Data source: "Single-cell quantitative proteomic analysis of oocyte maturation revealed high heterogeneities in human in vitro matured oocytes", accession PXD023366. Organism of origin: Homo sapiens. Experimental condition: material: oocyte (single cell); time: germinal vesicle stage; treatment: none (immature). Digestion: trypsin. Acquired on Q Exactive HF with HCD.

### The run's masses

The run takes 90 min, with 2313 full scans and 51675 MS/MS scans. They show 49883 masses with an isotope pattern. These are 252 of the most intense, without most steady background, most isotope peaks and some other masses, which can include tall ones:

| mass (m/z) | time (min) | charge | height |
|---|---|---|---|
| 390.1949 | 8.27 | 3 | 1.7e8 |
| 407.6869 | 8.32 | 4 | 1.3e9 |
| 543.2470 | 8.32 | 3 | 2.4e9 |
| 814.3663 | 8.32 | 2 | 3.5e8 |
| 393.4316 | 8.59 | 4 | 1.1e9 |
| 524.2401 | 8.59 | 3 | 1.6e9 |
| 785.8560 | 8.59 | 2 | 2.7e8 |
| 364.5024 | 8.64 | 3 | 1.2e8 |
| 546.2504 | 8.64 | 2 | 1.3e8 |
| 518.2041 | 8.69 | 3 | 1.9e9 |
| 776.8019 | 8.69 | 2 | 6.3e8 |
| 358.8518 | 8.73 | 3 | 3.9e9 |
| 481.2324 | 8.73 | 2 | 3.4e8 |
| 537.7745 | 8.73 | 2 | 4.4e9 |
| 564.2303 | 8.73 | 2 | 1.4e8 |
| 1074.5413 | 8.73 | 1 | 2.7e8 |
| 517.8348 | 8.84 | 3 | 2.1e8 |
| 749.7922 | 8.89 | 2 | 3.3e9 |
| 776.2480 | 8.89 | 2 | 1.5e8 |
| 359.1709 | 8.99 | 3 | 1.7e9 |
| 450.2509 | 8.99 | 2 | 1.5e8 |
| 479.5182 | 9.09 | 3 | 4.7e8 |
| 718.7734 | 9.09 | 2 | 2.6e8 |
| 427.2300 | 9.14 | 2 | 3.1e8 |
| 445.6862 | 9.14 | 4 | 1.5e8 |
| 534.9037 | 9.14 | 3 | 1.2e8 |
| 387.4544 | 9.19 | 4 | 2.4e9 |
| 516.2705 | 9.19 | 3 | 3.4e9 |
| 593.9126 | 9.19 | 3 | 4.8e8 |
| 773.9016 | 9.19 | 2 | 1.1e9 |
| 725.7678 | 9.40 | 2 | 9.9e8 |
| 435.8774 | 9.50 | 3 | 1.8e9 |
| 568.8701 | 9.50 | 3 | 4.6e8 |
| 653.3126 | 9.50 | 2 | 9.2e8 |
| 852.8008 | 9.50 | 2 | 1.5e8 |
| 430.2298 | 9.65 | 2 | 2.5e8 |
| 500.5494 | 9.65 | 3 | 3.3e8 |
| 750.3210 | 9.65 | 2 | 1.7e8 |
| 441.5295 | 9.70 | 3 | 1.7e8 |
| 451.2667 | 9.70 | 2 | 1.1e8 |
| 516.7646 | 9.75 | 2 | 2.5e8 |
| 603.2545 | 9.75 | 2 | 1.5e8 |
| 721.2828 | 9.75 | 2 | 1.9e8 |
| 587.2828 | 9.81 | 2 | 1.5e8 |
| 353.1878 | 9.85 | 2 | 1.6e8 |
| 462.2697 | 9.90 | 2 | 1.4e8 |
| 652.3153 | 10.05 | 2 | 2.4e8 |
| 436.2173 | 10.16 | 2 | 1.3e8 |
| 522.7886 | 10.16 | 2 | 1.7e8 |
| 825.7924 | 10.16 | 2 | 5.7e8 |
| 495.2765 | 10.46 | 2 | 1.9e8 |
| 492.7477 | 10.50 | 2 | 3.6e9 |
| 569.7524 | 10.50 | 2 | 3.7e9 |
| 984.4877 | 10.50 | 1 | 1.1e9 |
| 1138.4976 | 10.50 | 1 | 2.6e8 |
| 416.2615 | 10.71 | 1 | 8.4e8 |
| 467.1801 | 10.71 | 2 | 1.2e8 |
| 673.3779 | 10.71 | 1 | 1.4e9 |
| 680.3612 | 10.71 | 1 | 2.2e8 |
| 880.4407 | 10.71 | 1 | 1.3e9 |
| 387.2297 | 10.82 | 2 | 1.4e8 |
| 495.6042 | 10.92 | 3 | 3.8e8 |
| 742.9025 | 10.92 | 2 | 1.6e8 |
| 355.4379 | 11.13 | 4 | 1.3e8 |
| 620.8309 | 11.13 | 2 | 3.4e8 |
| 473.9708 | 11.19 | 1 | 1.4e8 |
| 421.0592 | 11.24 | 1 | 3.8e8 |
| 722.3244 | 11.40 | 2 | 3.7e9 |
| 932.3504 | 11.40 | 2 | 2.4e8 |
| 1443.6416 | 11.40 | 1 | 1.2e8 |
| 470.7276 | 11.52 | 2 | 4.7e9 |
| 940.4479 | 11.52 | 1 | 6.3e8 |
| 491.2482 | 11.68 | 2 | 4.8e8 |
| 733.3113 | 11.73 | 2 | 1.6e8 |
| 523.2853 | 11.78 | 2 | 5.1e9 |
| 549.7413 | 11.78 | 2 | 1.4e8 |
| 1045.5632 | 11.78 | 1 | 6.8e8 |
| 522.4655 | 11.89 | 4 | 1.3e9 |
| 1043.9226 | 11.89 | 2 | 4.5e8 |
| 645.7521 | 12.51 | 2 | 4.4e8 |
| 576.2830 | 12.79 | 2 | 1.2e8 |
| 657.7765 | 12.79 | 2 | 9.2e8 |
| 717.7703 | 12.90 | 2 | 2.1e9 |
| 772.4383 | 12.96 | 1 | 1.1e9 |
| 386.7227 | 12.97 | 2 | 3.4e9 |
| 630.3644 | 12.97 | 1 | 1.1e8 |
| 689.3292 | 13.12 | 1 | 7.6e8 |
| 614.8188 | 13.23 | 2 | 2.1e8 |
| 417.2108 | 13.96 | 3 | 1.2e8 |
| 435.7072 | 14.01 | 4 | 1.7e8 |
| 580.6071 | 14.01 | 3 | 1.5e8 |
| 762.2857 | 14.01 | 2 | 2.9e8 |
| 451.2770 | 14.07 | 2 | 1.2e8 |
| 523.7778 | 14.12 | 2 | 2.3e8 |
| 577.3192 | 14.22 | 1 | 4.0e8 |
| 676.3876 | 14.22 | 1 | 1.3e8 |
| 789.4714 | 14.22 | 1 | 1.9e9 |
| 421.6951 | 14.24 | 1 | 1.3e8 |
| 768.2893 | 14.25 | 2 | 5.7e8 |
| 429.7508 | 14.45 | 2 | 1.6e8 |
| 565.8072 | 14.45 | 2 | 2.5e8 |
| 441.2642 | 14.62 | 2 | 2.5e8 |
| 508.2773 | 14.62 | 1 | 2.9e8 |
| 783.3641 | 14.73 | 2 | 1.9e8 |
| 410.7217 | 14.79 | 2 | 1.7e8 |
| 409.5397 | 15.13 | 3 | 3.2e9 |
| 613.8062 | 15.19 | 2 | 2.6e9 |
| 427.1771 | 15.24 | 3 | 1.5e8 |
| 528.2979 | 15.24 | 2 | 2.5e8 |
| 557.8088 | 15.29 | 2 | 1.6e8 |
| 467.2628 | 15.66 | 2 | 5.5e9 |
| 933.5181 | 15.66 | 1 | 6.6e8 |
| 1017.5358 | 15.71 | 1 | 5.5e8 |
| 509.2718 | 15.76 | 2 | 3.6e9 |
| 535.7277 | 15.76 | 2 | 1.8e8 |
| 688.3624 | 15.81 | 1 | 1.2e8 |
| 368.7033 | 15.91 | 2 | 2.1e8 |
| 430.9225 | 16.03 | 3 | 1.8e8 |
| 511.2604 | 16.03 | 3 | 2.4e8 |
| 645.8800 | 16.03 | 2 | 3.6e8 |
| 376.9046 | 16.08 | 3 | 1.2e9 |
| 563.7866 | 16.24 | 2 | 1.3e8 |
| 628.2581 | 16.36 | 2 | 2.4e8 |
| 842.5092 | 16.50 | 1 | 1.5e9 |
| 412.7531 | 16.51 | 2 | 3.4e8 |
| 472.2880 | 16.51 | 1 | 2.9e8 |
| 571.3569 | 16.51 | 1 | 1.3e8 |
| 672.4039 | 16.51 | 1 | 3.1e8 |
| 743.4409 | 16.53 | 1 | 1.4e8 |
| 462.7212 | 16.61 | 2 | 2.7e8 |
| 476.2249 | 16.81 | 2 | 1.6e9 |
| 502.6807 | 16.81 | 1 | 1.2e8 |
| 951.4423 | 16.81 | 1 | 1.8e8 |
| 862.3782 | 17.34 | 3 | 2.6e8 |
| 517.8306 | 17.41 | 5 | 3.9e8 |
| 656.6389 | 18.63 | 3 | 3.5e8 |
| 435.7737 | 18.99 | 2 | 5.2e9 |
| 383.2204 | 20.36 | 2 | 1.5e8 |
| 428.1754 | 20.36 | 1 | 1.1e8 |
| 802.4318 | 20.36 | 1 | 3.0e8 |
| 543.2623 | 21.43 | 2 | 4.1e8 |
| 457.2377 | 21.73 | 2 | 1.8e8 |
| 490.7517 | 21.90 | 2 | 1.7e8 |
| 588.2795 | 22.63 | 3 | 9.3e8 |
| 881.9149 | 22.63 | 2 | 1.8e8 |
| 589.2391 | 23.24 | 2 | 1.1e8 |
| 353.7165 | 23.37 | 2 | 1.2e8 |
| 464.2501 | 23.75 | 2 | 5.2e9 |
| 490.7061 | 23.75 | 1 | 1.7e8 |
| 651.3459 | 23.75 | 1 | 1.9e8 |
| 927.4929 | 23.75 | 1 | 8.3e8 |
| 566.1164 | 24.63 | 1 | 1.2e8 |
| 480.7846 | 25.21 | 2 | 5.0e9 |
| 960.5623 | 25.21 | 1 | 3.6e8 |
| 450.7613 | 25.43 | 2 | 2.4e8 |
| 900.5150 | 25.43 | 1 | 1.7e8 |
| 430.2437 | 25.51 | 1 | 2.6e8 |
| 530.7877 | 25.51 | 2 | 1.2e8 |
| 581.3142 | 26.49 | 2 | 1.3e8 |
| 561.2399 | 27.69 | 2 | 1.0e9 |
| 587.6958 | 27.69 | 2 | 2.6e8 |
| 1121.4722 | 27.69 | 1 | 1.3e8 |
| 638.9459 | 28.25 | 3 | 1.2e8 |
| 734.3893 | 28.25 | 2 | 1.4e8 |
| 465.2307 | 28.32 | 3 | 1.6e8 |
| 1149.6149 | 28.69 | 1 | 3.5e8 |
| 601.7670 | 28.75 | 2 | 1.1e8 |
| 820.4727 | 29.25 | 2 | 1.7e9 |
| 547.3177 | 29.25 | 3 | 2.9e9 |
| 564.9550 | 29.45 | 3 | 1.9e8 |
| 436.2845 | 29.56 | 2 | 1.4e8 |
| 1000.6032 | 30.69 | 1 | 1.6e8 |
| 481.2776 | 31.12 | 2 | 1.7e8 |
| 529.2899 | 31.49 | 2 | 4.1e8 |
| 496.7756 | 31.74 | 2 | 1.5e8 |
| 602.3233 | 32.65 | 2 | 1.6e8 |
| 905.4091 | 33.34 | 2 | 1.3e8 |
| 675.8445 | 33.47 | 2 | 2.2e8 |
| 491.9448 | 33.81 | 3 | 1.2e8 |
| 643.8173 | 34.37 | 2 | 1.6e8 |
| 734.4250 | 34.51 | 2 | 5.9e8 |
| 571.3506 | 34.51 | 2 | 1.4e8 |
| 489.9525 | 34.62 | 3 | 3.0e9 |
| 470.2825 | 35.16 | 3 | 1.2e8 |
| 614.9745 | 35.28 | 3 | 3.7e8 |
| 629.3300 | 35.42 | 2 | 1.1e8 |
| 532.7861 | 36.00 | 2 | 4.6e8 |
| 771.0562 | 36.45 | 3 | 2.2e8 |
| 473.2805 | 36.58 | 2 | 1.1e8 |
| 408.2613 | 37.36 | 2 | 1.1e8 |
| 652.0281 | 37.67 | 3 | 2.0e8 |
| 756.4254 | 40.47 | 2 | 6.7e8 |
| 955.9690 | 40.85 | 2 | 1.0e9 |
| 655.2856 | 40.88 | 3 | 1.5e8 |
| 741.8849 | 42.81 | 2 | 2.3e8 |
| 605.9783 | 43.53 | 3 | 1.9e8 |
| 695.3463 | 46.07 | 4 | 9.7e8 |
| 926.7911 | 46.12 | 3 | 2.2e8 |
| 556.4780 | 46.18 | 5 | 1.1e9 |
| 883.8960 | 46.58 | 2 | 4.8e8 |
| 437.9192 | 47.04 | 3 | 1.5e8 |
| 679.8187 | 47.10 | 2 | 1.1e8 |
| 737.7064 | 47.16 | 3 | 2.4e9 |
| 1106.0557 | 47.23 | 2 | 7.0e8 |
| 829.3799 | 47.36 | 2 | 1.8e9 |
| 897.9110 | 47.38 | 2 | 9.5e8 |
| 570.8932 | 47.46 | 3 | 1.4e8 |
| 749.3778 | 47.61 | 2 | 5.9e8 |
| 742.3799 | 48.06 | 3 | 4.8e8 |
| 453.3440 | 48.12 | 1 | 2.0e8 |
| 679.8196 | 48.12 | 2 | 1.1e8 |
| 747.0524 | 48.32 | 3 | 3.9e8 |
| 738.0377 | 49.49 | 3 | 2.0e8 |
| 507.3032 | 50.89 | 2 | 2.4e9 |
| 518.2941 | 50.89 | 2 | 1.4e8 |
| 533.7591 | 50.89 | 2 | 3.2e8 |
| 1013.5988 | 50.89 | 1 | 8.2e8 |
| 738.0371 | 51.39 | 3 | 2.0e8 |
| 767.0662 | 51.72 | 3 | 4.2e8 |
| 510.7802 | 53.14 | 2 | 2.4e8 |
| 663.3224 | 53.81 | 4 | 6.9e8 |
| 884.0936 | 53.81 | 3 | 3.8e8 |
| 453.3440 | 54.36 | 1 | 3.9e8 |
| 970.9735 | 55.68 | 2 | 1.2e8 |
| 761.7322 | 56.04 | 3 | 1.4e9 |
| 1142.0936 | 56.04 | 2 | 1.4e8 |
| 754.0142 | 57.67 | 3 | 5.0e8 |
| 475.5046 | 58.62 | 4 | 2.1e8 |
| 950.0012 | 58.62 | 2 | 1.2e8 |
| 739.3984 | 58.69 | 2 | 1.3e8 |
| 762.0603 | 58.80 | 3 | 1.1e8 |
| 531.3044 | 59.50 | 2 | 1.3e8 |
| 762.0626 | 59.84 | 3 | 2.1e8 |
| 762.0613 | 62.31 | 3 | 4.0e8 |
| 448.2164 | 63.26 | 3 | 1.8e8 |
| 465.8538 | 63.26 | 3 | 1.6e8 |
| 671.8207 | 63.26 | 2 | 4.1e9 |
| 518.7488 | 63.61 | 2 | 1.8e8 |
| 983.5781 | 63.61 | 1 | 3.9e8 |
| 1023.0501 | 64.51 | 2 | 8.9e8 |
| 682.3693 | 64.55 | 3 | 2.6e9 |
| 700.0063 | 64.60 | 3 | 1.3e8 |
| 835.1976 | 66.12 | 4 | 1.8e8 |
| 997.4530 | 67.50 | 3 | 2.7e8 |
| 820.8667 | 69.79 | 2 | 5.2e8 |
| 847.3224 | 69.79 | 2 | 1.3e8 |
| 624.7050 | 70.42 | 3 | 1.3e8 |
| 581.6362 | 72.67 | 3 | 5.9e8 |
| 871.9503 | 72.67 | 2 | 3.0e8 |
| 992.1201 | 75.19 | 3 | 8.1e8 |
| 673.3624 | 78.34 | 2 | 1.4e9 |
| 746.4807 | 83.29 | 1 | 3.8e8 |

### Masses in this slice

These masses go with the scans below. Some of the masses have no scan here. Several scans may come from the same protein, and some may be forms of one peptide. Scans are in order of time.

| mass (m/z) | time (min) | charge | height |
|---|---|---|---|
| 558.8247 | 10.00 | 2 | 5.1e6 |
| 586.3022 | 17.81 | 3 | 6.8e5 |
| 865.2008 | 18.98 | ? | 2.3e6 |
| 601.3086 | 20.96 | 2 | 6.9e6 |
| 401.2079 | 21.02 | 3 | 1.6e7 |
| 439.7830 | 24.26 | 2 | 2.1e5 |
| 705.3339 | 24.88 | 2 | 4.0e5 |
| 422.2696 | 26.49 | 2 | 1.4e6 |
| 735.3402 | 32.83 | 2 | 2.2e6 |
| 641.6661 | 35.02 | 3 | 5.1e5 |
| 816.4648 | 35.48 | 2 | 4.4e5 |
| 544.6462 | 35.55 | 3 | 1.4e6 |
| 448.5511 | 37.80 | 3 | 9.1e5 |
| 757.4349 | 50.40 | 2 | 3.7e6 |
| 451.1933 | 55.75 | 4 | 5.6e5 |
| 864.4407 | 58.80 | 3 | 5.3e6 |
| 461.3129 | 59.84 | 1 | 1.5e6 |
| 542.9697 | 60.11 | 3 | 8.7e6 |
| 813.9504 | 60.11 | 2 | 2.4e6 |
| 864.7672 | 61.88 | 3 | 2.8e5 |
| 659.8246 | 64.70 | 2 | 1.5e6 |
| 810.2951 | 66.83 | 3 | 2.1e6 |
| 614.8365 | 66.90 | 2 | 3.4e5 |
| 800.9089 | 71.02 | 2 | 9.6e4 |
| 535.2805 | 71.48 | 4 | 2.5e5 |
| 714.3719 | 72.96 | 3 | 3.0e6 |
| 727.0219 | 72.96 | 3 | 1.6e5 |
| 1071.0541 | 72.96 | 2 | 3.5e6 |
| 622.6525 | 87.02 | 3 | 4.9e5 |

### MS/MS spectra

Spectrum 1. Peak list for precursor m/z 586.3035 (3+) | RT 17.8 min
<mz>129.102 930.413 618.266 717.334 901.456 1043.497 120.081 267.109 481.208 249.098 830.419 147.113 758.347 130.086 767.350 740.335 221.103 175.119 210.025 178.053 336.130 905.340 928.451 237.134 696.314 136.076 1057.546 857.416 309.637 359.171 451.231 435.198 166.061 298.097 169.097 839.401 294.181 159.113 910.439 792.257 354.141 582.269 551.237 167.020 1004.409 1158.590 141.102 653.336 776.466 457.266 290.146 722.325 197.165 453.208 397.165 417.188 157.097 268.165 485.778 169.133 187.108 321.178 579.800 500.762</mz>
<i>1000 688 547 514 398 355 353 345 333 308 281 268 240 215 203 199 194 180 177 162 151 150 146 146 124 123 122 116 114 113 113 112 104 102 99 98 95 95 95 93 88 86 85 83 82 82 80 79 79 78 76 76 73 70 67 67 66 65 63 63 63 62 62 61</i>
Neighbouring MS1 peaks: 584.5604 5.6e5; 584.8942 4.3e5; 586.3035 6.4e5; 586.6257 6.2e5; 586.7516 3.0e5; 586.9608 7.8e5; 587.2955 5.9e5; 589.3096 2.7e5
Hits:
1) DMLFQ(-nh3)VLALEEPNVR, probability 35%
2) anything else, probability 65%
Source protein: Sepiapterin reductase (SPR, P35270), if the peptide is right
Peak identities:
- b5, 618.266
- b6, 717.334
- b8, 901.456
- immonium F, 120.081
- b7, 830.419
- y1, 175.119

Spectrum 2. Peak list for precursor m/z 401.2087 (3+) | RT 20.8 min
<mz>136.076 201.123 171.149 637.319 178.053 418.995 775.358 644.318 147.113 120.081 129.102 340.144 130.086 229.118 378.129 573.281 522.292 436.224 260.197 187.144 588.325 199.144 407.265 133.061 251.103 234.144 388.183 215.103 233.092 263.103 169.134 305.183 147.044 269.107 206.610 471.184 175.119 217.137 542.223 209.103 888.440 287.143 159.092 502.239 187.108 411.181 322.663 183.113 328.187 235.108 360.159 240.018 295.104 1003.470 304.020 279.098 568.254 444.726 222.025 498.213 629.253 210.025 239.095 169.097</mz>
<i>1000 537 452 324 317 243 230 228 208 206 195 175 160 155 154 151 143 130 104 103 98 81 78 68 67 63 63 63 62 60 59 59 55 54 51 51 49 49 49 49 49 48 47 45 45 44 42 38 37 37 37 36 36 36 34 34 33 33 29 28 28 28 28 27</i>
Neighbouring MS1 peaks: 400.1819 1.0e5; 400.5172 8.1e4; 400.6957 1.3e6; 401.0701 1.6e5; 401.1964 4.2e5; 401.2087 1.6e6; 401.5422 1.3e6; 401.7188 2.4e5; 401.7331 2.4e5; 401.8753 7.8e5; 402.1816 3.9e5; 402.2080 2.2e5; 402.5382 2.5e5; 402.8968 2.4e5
Hits:
1) VVDLMAHMASK, probability 99%
Source protein: Glyceraldehyde-3-phosphate dehydrogenase (GAPDH, P04406)
Peak identities:
- a2, 171.149
- y7, 775.358
- y6, 644.318
- y1, 147.113
- y1-H2O, 129.102
- int. MAH, 340.144
- y1-NH3, 130.086
- y5, 573.281
- y4, 436.224
- b2, 199.144
- y2, 234.144
- y7²⁺, 388.183
- y3, 305.183
- int. MAHM, 471.184
- y8, 888.440
- y5²⁺, 287.143
- y9²⁺, 502.239
- int. AHMA, 411.181
- y6²⁺, 322.663
- int. VDL, 328.187
- int. DLM, 360.159
- y9, 1003.470
- y8²⁺, 444.726

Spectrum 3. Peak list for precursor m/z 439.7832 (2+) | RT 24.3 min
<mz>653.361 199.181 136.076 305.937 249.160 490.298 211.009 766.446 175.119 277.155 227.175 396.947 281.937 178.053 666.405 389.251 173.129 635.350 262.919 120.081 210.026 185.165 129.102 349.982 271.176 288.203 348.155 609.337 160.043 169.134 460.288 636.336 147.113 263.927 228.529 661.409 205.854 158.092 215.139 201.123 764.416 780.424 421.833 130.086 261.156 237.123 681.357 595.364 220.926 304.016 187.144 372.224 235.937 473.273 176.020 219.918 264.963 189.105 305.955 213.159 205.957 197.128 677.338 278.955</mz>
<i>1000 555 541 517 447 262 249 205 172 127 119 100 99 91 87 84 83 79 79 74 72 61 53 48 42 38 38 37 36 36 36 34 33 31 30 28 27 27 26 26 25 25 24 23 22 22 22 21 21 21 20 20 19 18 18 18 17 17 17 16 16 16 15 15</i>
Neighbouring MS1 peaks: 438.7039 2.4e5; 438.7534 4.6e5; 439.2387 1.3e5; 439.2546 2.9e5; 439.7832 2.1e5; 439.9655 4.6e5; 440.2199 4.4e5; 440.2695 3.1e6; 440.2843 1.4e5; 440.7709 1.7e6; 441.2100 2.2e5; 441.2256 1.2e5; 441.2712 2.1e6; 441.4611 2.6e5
Hits:
1) VIAGHLLR, probability 30%
2) anything else, probability 70%
Source protein: Short-chain specific acyl-CoA dehydrogenase, mitochondrial (ACADS, P16219), if the peptide is right
Peak identities:
- y1, 175.119
- y6, 666.405
- a2, 185.165
- y2-NH3, 271.176
- y2, 288.203
- y1-NH3, 158.092
- y5, 595.364
- b2, 213.159

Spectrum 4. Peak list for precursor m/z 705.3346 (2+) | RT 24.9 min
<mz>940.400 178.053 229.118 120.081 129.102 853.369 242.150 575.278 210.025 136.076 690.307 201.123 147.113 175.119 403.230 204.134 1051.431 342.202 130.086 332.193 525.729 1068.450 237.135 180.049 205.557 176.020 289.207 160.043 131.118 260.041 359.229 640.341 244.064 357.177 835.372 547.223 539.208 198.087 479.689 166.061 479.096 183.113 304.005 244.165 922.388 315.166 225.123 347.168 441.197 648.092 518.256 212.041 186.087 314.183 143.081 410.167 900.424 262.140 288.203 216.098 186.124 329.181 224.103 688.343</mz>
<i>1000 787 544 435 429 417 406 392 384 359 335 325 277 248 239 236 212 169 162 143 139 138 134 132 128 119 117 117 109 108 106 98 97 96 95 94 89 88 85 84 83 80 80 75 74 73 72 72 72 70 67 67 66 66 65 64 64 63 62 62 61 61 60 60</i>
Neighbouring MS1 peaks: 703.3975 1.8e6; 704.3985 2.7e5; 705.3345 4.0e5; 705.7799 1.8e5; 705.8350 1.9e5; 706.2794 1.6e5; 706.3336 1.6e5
Hits:
1) LDLQSYDGDAQGK, probability 99%
Source protein: Spermine synthase (SMS, P52788)
Peak identities:
- y9, 940.400
- b2, 229.118
- y1-H2O, 129.102
- y8, 853.369
- int. LQ, 242.150
- y6, 575.278
- immonium Y, 136.076
- y7, 690.307
- a2, 201.123
- y1, 147.113
- y4, 403.230
- y2, 204.134
- y10-NH3, 1051.431
- b3, 342.202
- y1-NH3, 130.086
- y3, 332.193
- y10-H2O²⁺, 525.729
- y10, 1068.450
- int. DLQ, 357.177
- int. QS-H2O, 198.087
- y9-H2O, 922.388
- y3-NH3, 315.166
- y5, 518.256
- int. QG, 186.087
- y3-H2O, 314.183
- int. QS, 216.098
- y2-H2O, 186.124
- int. LQS, 329.181

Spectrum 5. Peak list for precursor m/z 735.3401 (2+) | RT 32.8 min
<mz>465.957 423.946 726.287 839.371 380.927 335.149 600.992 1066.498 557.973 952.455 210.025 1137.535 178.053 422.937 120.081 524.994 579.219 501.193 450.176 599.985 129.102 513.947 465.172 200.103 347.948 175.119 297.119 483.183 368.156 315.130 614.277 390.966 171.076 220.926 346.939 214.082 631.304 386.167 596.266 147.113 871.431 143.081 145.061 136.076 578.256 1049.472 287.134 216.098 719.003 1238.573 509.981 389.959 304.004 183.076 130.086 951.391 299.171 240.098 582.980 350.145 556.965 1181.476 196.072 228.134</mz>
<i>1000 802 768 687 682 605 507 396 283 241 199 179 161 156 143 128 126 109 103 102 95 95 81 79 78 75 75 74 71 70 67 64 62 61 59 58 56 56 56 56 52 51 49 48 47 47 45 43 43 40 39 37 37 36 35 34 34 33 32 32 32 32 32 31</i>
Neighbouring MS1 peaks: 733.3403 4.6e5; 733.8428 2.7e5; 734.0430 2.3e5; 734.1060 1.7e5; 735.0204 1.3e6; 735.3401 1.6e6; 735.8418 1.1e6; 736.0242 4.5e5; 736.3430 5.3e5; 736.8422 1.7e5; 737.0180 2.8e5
Hits:
1) GSSTANLIFEDC(cam)R, probability 99%
Source protein: Short-chain specific acyl-CoA dehydrogenase, mitochondrial (ACADS, P16219)
Peak identities:
- y5, 726.287
- y6, 839.371
- y2, 335.149
- y8, 1066.498
- y7, 952.455
- y9, 1137.535
- immonium F, 120.081
- y4, 579.219
- b6-NH3, 501.193
- y3, 450.176
- y1, 175.119
- b4-H2O, 315.130
- b7-NH3, 614.277
- b3-H2O, 214.082
- b7, 631.304
- b5-H2O, 386.167
- b2, 145.061
- y8-NH3, 1049.472
- int. TAN, 287.134
- y10, 1238.573
- int. ANL, 299.171

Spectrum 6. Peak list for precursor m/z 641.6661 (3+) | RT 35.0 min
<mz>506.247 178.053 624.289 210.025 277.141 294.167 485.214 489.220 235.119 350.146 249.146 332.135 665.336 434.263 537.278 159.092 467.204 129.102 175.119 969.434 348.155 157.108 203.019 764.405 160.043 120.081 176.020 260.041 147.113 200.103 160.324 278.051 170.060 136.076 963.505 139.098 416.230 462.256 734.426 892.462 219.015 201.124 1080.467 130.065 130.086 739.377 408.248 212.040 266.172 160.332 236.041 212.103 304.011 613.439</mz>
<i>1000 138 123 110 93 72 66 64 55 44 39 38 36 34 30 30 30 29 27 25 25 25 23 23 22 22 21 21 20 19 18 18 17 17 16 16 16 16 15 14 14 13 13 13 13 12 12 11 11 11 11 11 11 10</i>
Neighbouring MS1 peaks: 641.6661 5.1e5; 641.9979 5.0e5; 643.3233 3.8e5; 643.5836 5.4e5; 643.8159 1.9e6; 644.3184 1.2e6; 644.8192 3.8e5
Hits:
1) GGPPPAAAAAAQAQVQGASFR, probability 90%
Source protein: Testis development-related protein (TDRP, Q86YL5)
Peak identities:
- y6, 665.336
- y5, 537.278
- y1, 175.119
- y1-H2O, 157.108
- y7, 764.405
- immonium F, 120.081
- y9, 963.505
- y8, 892.462
- b3, 212.103

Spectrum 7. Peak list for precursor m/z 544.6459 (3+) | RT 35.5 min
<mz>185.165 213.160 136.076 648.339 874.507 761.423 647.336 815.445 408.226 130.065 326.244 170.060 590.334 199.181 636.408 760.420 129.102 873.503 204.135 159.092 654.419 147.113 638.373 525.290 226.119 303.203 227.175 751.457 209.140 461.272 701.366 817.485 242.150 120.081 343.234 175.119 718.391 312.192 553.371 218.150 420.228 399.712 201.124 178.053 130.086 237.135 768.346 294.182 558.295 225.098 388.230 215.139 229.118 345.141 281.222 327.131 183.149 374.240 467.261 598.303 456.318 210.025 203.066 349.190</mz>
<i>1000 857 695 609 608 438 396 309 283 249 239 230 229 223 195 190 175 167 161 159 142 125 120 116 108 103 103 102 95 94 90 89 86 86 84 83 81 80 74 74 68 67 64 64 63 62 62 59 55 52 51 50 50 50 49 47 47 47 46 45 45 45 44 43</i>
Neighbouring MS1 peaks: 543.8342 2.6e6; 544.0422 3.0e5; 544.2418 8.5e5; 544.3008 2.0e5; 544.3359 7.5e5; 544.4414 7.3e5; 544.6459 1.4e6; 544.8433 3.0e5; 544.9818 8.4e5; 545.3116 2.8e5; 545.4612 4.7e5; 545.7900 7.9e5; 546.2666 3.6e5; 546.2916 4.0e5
Hits:
1) KLTPITYPQGLAMAK, probability 99%
Source protein: Ras-related C3 botulinum toxin substrate 1 (RAC1, P63000)
Peak identities:
- immonium Y, 136.076
- y8, 815.445
- y8²⁺, 408.226
- y6, 590.334
- b6-H2O, 636.408
- y1-H2O, 129.102
- b6, 654.419
- y1, 147.113
- y7-NH3, 701.366
- b7, 817.485
- int. GLA, 242.150
- b3, 343.234
- y7, 718.391
- int. LTP, 312.192
- b5, 553.371
- y2, 218.150
- y4, 420.228
- y8-NH3²⁺, 399.712
- y2-NH3, 201.124
- y1-NH3, 130.086
- int. LTP-H2O, 294.182
- int. PQGLA, 467.261
- int. PQGLAM, 598.303
- y3, 349.190

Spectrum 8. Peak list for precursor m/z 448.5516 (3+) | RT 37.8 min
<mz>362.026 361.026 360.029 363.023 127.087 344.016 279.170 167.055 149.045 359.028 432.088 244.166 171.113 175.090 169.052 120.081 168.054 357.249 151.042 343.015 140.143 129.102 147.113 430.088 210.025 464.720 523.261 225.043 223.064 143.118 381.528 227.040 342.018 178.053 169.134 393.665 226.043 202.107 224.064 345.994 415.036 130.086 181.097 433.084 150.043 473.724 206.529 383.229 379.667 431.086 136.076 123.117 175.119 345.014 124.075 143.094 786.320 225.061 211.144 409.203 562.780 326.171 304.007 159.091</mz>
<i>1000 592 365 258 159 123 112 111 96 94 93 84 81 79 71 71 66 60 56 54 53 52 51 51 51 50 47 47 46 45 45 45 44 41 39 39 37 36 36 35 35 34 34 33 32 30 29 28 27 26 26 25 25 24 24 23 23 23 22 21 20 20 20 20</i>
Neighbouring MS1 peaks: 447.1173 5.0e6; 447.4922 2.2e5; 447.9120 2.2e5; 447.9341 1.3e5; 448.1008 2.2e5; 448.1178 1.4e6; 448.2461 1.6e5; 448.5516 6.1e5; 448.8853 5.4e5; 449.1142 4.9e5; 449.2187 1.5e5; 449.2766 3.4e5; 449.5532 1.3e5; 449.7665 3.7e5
Hits: none found

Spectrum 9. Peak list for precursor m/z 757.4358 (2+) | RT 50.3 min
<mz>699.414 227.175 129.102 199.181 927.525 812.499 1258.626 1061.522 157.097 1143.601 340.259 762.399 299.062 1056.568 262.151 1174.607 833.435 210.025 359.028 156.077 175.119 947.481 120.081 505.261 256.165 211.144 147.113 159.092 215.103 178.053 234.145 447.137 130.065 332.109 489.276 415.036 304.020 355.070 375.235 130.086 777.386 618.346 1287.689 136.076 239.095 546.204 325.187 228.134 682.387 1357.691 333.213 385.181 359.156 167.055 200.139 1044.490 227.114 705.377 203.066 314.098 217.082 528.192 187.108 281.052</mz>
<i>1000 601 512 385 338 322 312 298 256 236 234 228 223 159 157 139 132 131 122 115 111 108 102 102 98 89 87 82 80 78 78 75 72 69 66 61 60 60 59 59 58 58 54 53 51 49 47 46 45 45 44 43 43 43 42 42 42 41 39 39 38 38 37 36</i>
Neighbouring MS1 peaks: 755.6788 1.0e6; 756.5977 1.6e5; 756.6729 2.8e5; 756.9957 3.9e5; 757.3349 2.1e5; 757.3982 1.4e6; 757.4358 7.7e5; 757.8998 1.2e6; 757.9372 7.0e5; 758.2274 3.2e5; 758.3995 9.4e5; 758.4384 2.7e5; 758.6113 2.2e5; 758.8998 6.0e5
Hits:
1) LLLINNAGSLGDVSK, probability 99%
Source protein: Sepiapterin reductase (SPR, P35270)
Peak identities:
- b2, 227.175
- y1-H2O, 129.102
- a2, 199.181
- y11, 1061.522
- b3, 340.259
- y8, 762.399
- y12, 1174.607
- y9, 833.435
- y10, 947.481
- y5, 505.261
- y1, 147.113
- y2, 234.145
- y1-NH3, 130.086
- y6, 618.346
- y13, 1287.689
- y3, 333.213
- int. GDVS, 359.156
- y11-NH3, 1044.490
- y7, 705.377

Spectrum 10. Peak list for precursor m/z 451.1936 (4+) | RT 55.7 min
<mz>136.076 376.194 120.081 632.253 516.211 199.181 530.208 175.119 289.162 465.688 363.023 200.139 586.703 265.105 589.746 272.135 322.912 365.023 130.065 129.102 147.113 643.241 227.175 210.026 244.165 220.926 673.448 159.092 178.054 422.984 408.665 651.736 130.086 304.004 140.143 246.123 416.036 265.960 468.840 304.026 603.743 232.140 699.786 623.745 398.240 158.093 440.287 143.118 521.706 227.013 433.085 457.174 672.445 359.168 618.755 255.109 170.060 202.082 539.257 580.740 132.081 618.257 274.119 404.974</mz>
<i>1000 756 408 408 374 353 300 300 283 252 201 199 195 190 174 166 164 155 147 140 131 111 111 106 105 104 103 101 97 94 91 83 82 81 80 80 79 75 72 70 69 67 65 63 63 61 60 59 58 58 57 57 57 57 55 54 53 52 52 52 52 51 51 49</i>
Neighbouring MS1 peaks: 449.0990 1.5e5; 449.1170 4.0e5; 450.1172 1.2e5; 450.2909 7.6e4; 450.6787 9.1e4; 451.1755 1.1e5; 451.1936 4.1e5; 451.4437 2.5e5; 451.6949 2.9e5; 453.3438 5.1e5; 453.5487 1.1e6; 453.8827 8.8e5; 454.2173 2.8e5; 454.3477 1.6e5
Hits:
1) LISWYDNEFGYSNR and a calcium ion in place of two protons (+37.947 Da), position not fixed by the fragments, probability 40%
2) anything else, probability 60%
Source protein: Glyceraldehyde-3-phosphate dehydrogenase (GAPDH, P04406), if the peptide is right
Peak identities:
- immonium Y, 136.076
- y3, 376.194
- immonium F, 120.081
- a2, 199.181
- y1, 175.119
- y2, 289.162
- y2-NH3, 272.135
- b2, 227.175
- immonium W, 159.092
- y10²⁺, 651.736
- y1-NH3, 158.093
- y3-NH3, 359.168
- y4, 539.257

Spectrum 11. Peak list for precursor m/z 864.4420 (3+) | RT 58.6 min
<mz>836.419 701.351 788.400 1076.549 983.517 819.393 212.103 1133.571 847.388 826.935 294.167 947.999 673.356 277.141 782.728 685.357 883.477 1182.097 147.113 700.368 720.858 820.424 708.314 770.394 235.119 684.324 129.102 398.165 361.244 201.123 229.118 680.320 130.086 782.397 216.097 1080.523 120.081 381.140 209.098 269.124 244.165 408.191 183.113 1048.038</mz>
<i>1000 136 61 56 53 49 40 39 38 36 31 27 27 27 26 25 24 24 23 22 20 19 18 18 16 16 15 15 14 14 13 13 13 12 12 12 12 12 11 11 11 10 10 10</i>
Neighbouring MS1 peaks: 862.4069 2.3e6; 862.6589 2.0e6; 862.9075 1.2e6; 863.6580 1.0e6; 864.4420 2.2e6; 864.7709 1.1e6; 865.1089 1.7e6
Hits:
1) LDPNGEAEILVFGRPSYQEDTIK, probability 99%
Source protein: KH domain-containing protein 3 (KHDC3L, Q587J8)
Peak identities:
- y21³⁺, 788.400
- y19²⁺, 1076.549
- y17²⁺, 983.517
- y20²⁺, 1133.571
- y14²⁺, 826.935
- y16²⁺, 947.999
- y15²⁺, 883.477
- y21²⁺, 1182.097
- y1, 147.113
- y12²⁺, 720.858
- y13²⁺, 770.394
- y1-H2O, 129.102
- y3, 361.244
- a2, 201.123
- b2, 229.118
- y1-NH3, 130.086
- y9, 1080.523
- immonium F, 120.081
- y18²⁺, 1048.038

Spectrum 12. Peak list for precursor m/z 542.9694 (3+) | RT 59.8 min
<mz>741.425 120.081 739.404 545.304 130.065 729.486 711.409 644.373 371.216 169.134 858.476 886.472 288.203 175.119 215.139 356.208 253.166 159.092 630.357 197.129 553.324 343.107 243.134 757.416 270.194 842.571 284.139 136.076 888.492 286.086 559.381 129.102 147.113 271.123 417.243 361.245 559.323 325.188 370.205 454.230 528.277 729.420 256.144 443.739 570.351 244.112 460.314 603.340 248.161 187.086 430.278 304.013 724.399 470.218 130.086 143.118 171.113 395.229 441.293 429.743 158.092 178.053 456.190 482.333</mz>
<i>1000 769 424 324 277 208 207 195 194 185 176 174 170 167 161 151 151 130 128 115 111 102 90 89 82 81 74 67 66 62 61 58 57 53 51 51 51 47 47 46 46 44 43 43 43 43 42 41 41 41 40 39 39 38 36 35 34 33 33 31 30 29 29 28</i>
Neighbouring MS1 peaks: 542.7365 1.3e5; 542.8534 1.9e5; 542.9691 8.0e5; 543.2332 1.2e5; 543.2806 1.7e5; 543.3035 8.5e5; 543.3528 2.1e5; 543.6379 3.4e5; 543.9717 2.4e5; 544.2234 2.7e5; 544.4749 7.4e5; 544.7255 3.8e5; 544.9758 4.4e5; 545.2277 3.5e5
Hits:
1) IRPWWFPVQELR, probability 99%
Source protein: Oocyte-expressed protein homolog (OOEP, A6NGQ2)
Peak identities:
- y6, 741.425
- immonium F, 120.081
- b5, 739.404
- y4, 545.304
- a5, 711.409
- y5, 644.373
- y6²⁺, 371.216
- int. PV-CO, 169.134
- a6, 858.476
- b6, 886.472
- y2, 288.203
- y1, 175.119
- b2-NH3, 253.166
- immonium W, 159.092
- int. PV, 197.129
- b4, 553.324
- b2, 270.194
- int. PW, 284.139
- y7, 888.492
- y3, 417.243
- int. PVQ, 325.188
- b5²⁺, 370.205
- int. PVQE, 454.230
- y4-NH3, 528.277
- int. PW-CO, 256.144
- b6²⁺, 443.739
- y6-NH3, 724.399
- int. PWW, 470.218
- y1-NH3, 158.092
Looks chimeric with: ELIGLVVLTK, 2+, precursor 542.85. Ions: y1 147.113, b2 243.134, y2 248.161, y3 361.245, y4 460.314, y5 559.381, y7 729.486, y8 842.571

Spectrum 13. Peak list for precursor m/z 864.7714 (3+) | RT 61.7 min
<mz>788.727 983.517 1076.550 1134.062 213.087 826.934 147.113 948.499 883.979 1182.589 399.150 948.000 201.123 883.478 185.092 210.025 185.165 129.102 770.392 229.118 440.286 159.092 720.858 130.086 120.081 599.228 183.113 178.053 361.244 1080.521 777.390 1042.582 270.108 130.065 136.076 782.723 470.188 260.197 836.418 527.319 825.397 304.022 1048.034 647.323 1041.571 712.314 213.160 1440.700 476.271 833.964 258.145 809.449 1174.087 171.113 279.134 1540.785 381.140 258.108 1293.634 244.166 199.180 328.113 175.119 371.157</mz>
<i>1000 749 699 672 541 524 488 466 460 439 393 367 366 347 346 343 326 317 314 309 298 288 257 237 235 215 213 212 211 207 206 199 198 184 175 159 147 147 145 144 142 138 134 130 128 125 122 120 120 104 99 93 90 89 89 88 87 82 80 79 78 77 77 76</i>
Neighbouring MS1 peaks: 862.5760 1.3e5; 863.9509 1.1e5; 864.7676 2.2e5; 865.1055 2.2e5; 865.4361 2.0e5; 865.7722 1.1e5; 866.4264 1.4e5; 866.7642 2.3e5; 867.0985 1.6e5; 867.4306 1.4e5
Relative to scan 11, this peptide measures about 0.99 Da heavier. The peaks in common include scan 11's y12²⁺, y13²⁺, y14²⁺, y15²⁺, y16²⁺, y17²⁺, y18²⁺ and y19²⁺. Moved by the same mass, divided by the ion's charge: that scan's y20²⁺ to 1134.062, y21²⁺ to 1182.589, y21³⁺ to 788.727.
Hits:
1) LDPN(deam)GEAEILVFGRPSYQEDTIK, probability 98%
Source protein: KH domain-containing protein 3 (KHDC3L, Q587J8)
Peak identities:
- y21³⁺, 788.727
- y17²⁺, 983.517
- y19²⁺, 1076.550
- y20²⁺, 1134.062
- int. DP, 213.087
- y14²⁺, 826.934
- y1, 147.113
- y16²⁺ isotope, 948.499
- y15²⁺ isotope, 883.979
- y21²⁺, 1182.589
- int. PN(deam)GE, 399.150
- y16²⁺, 948.000
- a2, 201.123
- y15²⁺, 883.478
- int. PS, 185.092
- int. LV-CO, 185.165
- y1-H2O, 129.102
- y13²⁺, 770.392
- b2, 229.118
- y12²⁺, 720.858
- y1-NH3, 130.086
- immonium F, 120.081
- int. PN(deam)GEAE, 599.228
- y3, 361.244
- y9, 1080.521
- int. PN(deam)G, 270.108
- immonium Y, 136.076
- int. PN(deam)GEA, 470.188
- y2, 260.197
- y18²⁺, 1048.034
- y11²⁺, 647.323
- int. LV, 213.160
- y12, 1440.700
- y4, 476.271
- int. QE, 258.108
- y11, 1293.634
- int. DPN(deam), 328.113

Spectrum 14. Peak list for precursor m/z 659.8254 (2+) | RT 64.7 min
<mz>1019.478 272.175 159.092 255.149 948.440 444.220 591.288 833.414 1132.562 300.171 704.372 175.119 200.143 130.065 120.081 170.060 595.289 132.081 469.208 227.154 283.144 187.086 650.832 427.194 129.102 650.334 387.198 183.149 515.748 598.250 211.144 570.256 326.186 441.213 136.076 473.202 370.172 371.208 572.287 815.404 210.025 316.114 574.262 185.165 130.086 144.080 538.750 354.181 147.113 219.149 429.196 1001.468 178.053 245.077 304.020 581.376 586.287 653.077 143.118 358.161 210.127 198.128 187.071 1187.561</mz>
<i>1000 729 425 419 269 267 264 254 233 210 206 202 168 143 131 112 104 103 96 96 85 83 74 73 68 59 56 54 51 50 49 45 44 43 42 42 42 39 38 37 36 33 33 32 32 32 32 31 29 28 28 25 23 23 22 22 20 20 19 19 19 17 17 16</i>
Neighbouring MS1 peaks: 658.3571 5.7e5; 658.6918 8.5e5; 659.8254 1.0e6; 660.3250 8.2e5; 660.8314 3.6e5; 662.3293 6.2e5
Hits:
1) WLADELFGPDR, probability 99%
Source protein: Oocyte-expressed protein homolog (OOEP, A6NGQ2)
Peak identities:
- y9, 1019.478
- a2, 272.175
- immonium W, 159.092
- y8, 948.440
- y4, 444.220
- y5, 591.288
- y7, 833.414
- y10, 1132.562
- b2, 300.171
- y6, 704.372
- y1, 175.119
- immonium F, 120.081
- y4-NH3, 427.194
- y3, 387.198
- y3-NH3, 370.172
- b3, 371.208
- y7-H2O, 815.404
- int. ADE, 316.114
- y5-NH3, 574.262
- int. LADE, 429.196
- y9-H2O, 1001.468
- int. DE, 245.077
- int. DEL, 358.161
- int. AD, 187.071

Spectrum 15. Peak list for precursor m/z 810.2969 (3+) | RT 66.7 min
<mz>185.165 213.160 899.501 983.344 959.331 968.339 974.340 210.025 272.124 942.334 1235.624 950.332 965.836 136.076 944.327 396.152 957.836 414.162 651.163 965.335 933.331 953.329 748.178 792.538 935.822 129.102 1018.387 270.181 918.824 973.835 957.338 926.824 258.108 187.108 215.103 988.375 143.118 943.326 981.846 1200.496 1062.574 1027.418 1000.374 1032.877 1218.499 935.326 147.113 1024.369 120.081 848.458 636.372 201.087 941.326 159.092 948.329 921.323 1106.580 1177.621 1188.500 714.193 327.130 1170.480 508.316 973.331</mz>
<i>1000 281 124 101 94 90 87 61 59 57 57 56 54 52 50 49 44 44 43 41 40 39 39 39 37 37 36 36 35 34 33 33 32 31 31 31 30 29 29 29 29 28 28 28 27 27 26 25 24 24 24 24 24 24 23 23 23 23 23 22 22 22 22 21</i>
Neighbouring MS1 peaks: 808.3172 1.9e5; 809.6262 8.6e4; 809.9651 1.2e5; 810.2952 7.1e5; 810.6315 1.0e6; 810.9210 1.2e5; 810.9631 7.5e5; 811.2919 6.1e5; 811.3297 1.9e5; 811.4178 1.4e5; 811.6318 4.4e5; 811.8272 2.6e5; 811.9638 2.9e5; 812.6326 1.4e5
Hits: none found

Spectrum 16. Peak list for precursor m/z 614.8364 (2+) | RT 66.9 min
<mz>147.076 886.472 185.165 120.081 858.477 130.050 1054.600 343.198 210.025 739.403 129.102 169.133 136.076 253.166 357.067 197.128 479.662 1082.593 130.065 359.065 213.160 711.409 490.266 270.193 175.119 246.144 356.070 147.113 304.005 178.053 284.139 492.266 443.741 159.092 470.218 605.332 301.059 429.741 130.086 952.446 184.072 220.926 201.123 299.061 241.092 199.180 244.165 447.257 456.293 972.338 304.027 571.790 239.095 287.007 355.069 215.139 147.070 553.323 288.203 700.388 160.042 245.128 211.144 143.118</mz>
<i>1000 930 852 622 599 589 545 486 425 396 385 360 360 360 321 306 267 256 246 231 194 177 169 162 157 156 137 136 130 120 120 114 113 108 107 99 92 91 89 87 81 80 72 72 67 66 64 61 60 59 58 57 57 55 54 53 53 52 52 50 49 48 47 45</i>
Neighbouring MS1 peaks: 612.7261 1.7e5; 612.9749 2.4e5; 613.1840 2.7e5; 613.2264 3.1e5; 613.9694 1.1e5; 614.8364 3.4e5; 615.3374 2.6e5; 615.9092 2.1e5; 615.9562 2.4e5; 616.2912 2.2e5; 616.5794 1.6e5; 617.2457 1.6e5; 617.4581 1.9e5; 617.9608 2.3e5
Against scan 12, the neutral mass is about 398.23 Da lighter. Recurring here: scan 12's b2, b4, b5, b6 and b6²⁺. Moved by the same mass: scan 12's y4 to 147.076 (y1 here), y5 to 246.144 (y2 here), y6 to 343.198 (y3 here), y7 to 490.266 (y4 here).
Hits:
1) IRPWWFPVQ, probability 99%
Source protein: Oocyte-expressed protein homolog (OOEP, A6NGQ2)
Peak identities:
- y1, 147.076
- b6, 886.472
- immonium F, 120.081
- a6, 858.477
- y1-NH3, 130.050
- a8, 1054.600
- y3, 343.198
- b5, 739.403
- int. PV-CO, 169.133
- b2-NH3, 253.166
- int. PV, 197.128
- b8, 1082.593
- a5, 711.409
- y4, 490.266
- b2, 270.193
- y2, 246.144
- int. PW, 284.139
- b7²⁺, 492.266
- b6²⁺, 443.741
- immonium W, 159.092
- int. PWW, 470.218
- b4, 553.323
- int. FP, 245.128

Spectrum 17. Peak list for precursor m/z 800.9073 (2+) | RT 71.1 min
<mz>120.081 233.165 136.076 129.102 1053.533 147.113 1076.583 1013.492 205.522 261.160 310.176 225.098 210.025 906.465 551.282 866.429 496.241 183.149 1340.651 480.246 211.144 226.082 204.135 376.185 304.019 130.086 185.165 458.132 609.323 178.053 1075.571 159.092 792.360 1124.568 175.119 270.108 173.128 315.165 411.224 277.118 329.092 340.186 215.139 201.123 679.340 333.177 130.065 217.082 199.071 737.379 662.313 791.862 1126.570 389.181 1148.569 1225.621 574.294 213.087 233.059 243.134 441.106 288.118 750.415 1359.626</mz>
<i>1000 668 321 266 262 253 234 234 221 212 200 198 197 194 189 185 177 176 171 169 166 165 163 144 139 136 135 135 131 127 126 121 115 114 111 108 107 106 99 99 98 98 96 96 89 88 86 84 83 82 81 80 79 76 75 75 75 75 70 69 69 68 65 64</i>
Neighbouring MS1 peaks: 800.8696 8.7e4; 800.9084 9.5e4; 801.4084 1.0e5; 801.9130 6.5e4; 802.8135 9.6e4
Hits:
1) FLDTAFNLQAFEGK, probability 99%
Source protein: 2-oxoglutarate dehydrogenase-like, mitochondrial (OGDHL, Q9ULD0)
Peak identities:
- immonium F, 120.081
- a2, 233.165
- y1-H2O, 129.102
- y9, 1053.533
- y1, 147.113
- b2, 261.160
- y8, 906.465
- y5, 551.282
- y12, 1340.651
- y4, 480.246
- y2, 204.135
- b3, 376.185
- y1-NH3, 130.086
- b7-NH3, 792.360
- y10, 1124.568
- int. DTA-H2O, 270.108
- y3-H2O, 315.165
- int. FE, 277.118
- y6, 679.340
- y3, 333.177
- int. DT, 217.082
- int. DT-H2O, 199.071
- y6-NH3, 662.313
- y11, 1225.621
- int. DTA, 288.118

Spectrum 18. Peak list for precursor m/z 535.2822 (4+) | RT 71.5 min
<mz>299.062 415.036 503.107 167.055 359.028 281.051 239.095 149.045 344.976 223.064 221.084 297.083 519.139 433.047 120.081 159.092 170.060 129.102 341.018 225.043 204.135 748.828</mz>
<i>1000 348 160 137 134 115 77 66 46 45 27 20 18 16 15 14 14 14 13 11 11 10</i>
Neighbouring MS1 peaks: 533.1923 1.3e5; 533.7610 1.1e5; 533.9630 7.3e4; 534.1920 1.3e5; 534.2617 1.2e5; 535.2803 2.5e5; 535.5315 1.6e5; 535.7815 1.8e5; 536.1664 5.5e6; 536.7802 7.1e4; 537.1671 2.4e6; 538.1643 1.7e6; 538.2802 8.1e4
Hits:
1) WLAVDYENVRPDIVLLGK + a potassium ion in place of a proton (+37.956 Da) (site open), probability 40%
2) anything else, probability 60%
Source protein: Ornithine aminotransferase, mitochondrial (OAT, P04181), if the peptide is right
Peak identities:
- immonium W, 159.092
- y1-H2O, 129.102
- y2, 204.135
- b12²⁺, 748.828

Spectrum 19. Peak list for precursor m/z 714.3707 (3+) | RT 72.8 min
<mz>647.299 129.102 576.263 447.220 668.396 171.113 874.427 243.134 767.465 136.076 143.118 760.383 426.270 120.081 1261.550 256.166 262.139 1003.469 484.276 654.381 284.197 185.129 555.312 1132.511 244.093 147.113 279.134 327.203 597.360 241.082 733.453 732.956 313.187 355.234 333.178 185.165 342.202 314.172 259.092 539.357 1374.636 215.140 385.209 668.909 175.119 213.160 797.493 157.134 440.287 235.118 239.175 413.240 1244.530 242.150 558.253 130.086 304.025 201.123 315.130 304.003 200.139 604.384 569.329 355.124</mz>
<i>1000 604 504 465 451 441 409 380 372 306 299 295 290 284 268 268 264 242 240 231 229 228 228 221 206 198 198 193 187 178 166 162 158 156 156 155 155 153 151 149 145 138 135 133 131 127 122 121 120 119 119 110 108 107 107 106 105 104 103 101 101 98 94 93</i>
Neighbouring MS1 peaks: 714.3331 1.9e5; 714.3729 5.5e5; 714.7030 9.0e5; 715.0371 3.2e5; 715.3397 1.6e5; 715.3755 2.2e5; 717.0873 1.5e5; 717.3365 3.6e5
Hits:
1) VAIAALEVLEEENLAENADK, probability 99%
Source protein: Ornithine aminotransferase, mitochondrial (OAT, P04181)
Peak identities:
- y6, 647.299
- y1-H2O, 129.102
- y5, 576.263
- y4, 447.220
- b7, 668.396
- b2, 171.113
- y8, 874.427
- int. LE, 243.134
- b8, 767.465
- a2, 143.118
- y7, 760.383
- b5, 426.270
- y11, 1261.550
- int. AIA, 256.166
- y2, 262.139
- y9, 1003.469
- b3, 284.197
- int. AI, 185.129
- y10, 1132.511
- int. EN, 244.093
- y1, 147.113
- int. AIAA, 327.203
- int. EE-H2O, 241.082
- b4, 355.234
- y3, 333.178
- int. VL-CO, 185.165
- int. LEV, 342.202
- int. ALE, 314.172
- int. EE, 259.092
- b6, 539.357
- y12, 1374.636
- int. LE-CO, 215.140
- int. AALE, 385.209
- int. VL, 213.160
- int. AI-CO, 157.134
- int. ALEV, 413.240
- y11-NH3, 1244.530
- y5-H2O, 558.253
- y1-NH3, 130.086
- int. AEN, 315.130

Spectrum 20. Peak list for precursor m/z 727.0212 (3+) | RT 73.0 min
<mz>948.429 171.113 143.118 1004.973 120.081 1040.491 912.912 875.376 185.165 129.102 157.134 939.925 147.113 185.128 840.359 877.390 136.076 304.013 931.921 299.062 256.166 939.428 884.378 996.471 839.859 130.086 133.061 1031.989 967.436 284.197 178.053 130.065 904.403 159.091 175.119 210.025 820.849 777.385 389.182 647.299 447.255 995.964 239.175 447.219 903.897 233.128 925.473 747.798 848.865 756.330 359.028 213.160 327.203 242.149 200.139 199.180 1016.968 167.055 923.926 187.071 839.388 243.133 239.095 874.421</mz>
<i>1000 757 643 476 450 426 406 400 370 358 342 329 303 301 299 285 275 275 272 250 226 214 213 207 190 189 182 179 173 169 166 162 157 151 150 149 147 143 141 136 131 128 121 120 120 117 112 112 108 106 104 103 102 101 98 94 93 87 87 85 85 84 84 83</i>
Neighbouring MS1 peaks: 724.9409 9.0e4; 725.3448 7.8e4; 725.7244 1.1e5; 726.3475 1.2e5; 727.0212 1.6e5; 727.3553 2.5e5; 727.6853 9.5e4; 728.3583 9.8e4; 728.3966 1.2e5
Compared with scan 19, this peptide measures about 37.95 Da heavier. Shared peaks include scan 19's b2, b3, y1, y4, y6 and y8.
Hits:
1) VAIAALEVLEEENLAENADK and a calcium ion in place of two protons (+37.947 Da), position not fixed by the fragments, probability 90%
Source protein: Ornithine aminotransferase, mitochondrial (OAT, P04181)
Peak identities:
- y17²⁺, 948.429
- b2, 171.113
- a2, 143.118
- y18²⁺, 1004.973
- y19²⁺, 1040.491
- y16²⁺, 912.912
- int. VL-CO, 185.165
- y1-H2O, 129.102
- int. AI-CO, 157.134
- y17-NH3²⁺, 939.925
- y1, 147.113
- int. AI, 185.128
- y15²⁺, 877.390
- int. AIA, 256.166
- y17-H2O²⁺, 939.428
- y18-H2O²⁺ isotope, 996.471
- y1-NH3, 130.086
- b3, 284.197
- y16-NH3²⁺, 904.403
- y14²⁺, 820.849
- y6, 647.299
- y18-H2O²⁺, 995.964
- y4, 447.219
- y13²⁺, 756.330
- int. VL, 213.160
- int. AIAA, 327.203
- int. AD, 187.071
- int. LE, 243.133
- y8, 874.421

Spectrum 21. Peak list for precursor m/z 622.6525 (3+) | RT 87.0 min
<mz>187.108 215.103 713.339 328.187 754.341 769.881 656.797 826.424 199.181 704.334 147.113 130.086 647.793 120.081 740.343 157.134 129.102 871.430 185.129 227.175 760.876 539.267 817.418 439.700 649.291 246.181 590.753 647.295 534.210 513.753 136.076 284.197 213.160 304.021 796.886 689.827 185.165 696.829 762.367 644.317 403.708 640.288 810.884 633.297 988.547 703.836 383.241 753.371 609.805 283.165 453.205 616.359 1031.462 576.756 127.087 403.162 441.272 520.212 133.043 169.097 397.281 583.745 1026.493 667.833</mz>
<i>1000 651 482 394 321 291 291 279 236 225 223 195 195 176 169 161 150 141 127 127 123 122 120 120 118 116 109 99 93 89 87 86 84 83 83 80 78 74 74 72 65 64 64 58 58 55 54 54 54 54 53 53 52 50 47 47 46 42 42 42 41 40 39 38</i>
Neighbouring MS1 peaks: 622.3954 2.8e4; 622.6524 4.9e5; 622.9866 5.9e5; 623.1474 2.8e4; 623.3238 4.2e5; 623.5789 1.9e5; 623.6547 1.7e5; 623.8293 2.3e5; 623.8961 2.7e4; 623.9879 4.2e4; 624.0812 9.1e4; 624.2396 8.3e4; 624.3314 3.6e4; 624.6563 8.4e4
Hits:
1) DVLILGGGDGGILC(cam)EIVK and a calcium ion in place of two protons (+37.947 Da), position not fixed by the fragments, probability 40%
2) anything else, probability 60%
Source protein: Spermine synthase (SMS, P52788), if the peptide is right
Peak identities:
- a2, 187.108
- b2, 215.103
- y14²⁺, 713.339
- b3, 328.187
- y15²⁺, 769.881
- y13²⁺, 656.797
- y16²⁺, 826.424
- int. LI-CO, 199.181
- y14-H2O²⁺, 704.334
- y1, 147.113
- y1-NH3, 130.086
- y13-H2O²⁺, 647.793
- y1-H2O, 129.102
- int. LI, 227.175
- y15-H2O²⁺, 760.876
- y16-H2O²⁺, 817.418
- y2, 246.181
- int. ILG, 284.197
- int. VL, 213.160
- int. VL-CO, 185.165
- y9, 988.547
- int. LC(cam)E, 403.162
- b4, 441.272
- immonium C(cam), 133.043
- int. LILG, 397.281

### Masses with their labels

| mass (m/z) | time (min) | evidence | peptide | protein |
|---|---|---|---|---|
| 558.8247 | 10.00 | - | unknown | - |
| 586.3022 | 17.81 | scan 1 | DMLFQ(-nh3)VLALEEPNVR (only a guess) | SPR, if the peptide is right |
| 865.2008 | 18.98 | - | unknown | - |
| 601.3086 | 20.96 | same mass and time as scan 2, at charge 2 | VVDLMAHMASK | GAPDH |
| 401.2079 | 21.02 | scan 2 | VVDLMAHMASK | GAPDH |
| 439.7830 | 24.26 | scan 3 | VIAGHLLR (only a guess) | ACADS, if the peptide is right |
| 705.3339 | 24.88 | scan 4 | LDLQSYDGDAQGK | SMS |
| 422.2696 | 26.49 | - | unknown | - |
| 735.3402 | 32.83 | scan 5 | GSSTANLIFEDC(cam)R | ACADS |
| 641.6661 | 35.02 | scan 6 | GGPPPAAAAAAQAQVQGASFR | TDRP |
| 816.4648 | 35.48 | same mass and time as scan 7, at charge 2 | KLTPITYPQGLAMAK | RAC1 |
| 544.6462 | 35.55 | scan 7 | KLTPITYPQGLAMAK | RAC1 |
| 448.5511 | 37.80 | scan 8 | unknown | - |
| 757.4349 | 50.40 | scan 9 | LLLINNAGSLGDVSK | SPR |
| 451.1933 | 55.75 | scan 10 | LISWYDNEFGYSNR, carrying a calcium ion in place of two protons (+37.947 Da) at an undetermined site (only a guess) | GAPDH, if the peptide is right |
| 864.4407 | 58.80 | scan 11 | LDPNGEAEILVFGRPSYQEDTIK | KHDC3L |
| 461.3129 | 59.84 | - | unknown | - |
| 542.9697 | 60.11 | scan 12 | IRPWWFPVQELR | OOEP |
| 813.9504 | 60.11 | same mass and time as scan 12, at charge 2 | IRPWWFPVQELR | OOEP |
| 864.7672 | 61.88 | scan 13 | LDPN(deam)GEAEILVFGRPSYQEDTIK | KHDC3L |
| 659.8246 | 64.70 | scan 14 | WLADELFGPDR | OOEP |
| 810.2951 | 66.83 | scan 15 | unknown | - |
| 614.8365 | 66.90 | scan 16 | IRPWWFPVQ | OOEP |
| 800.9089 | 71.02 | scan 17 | FLDTAFNLQAFEGK | OGDHL |
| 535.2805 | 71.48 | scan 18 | WLAVDYENVRPDIVLLGK with a potassium ion in place of a proton (+37.956 Da); the site is not settled (only a guess) | OAT, if the peptide is right |
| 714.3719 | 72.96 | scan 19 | VAIAALEVLEEENLAENADK | OAT |
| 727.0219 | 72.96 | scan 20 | VAIAALEVLEEENLAENADK plus a calcium ion in place of two protons (+37.947 Da), site not determined | OAT |
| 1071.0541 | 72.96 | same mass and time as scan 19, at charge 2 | VAIAALEVLEEENLAENADK | OAT |
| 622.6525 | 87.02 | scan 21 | DVLILGGGDGGILC(cam)EIVK and a calcium ion in place of two protons (+37.947 Da), position not fixed by the fragments (only a guess) | SMS, if the peptide is right |

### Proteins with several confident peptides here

- Scans 12, 14 and 16: 3 peptides of Oocyte-expressed protein homolog (OOEP, A6NGQ2). These scans cover residues 36-47 and 57-67 of its 149 residues.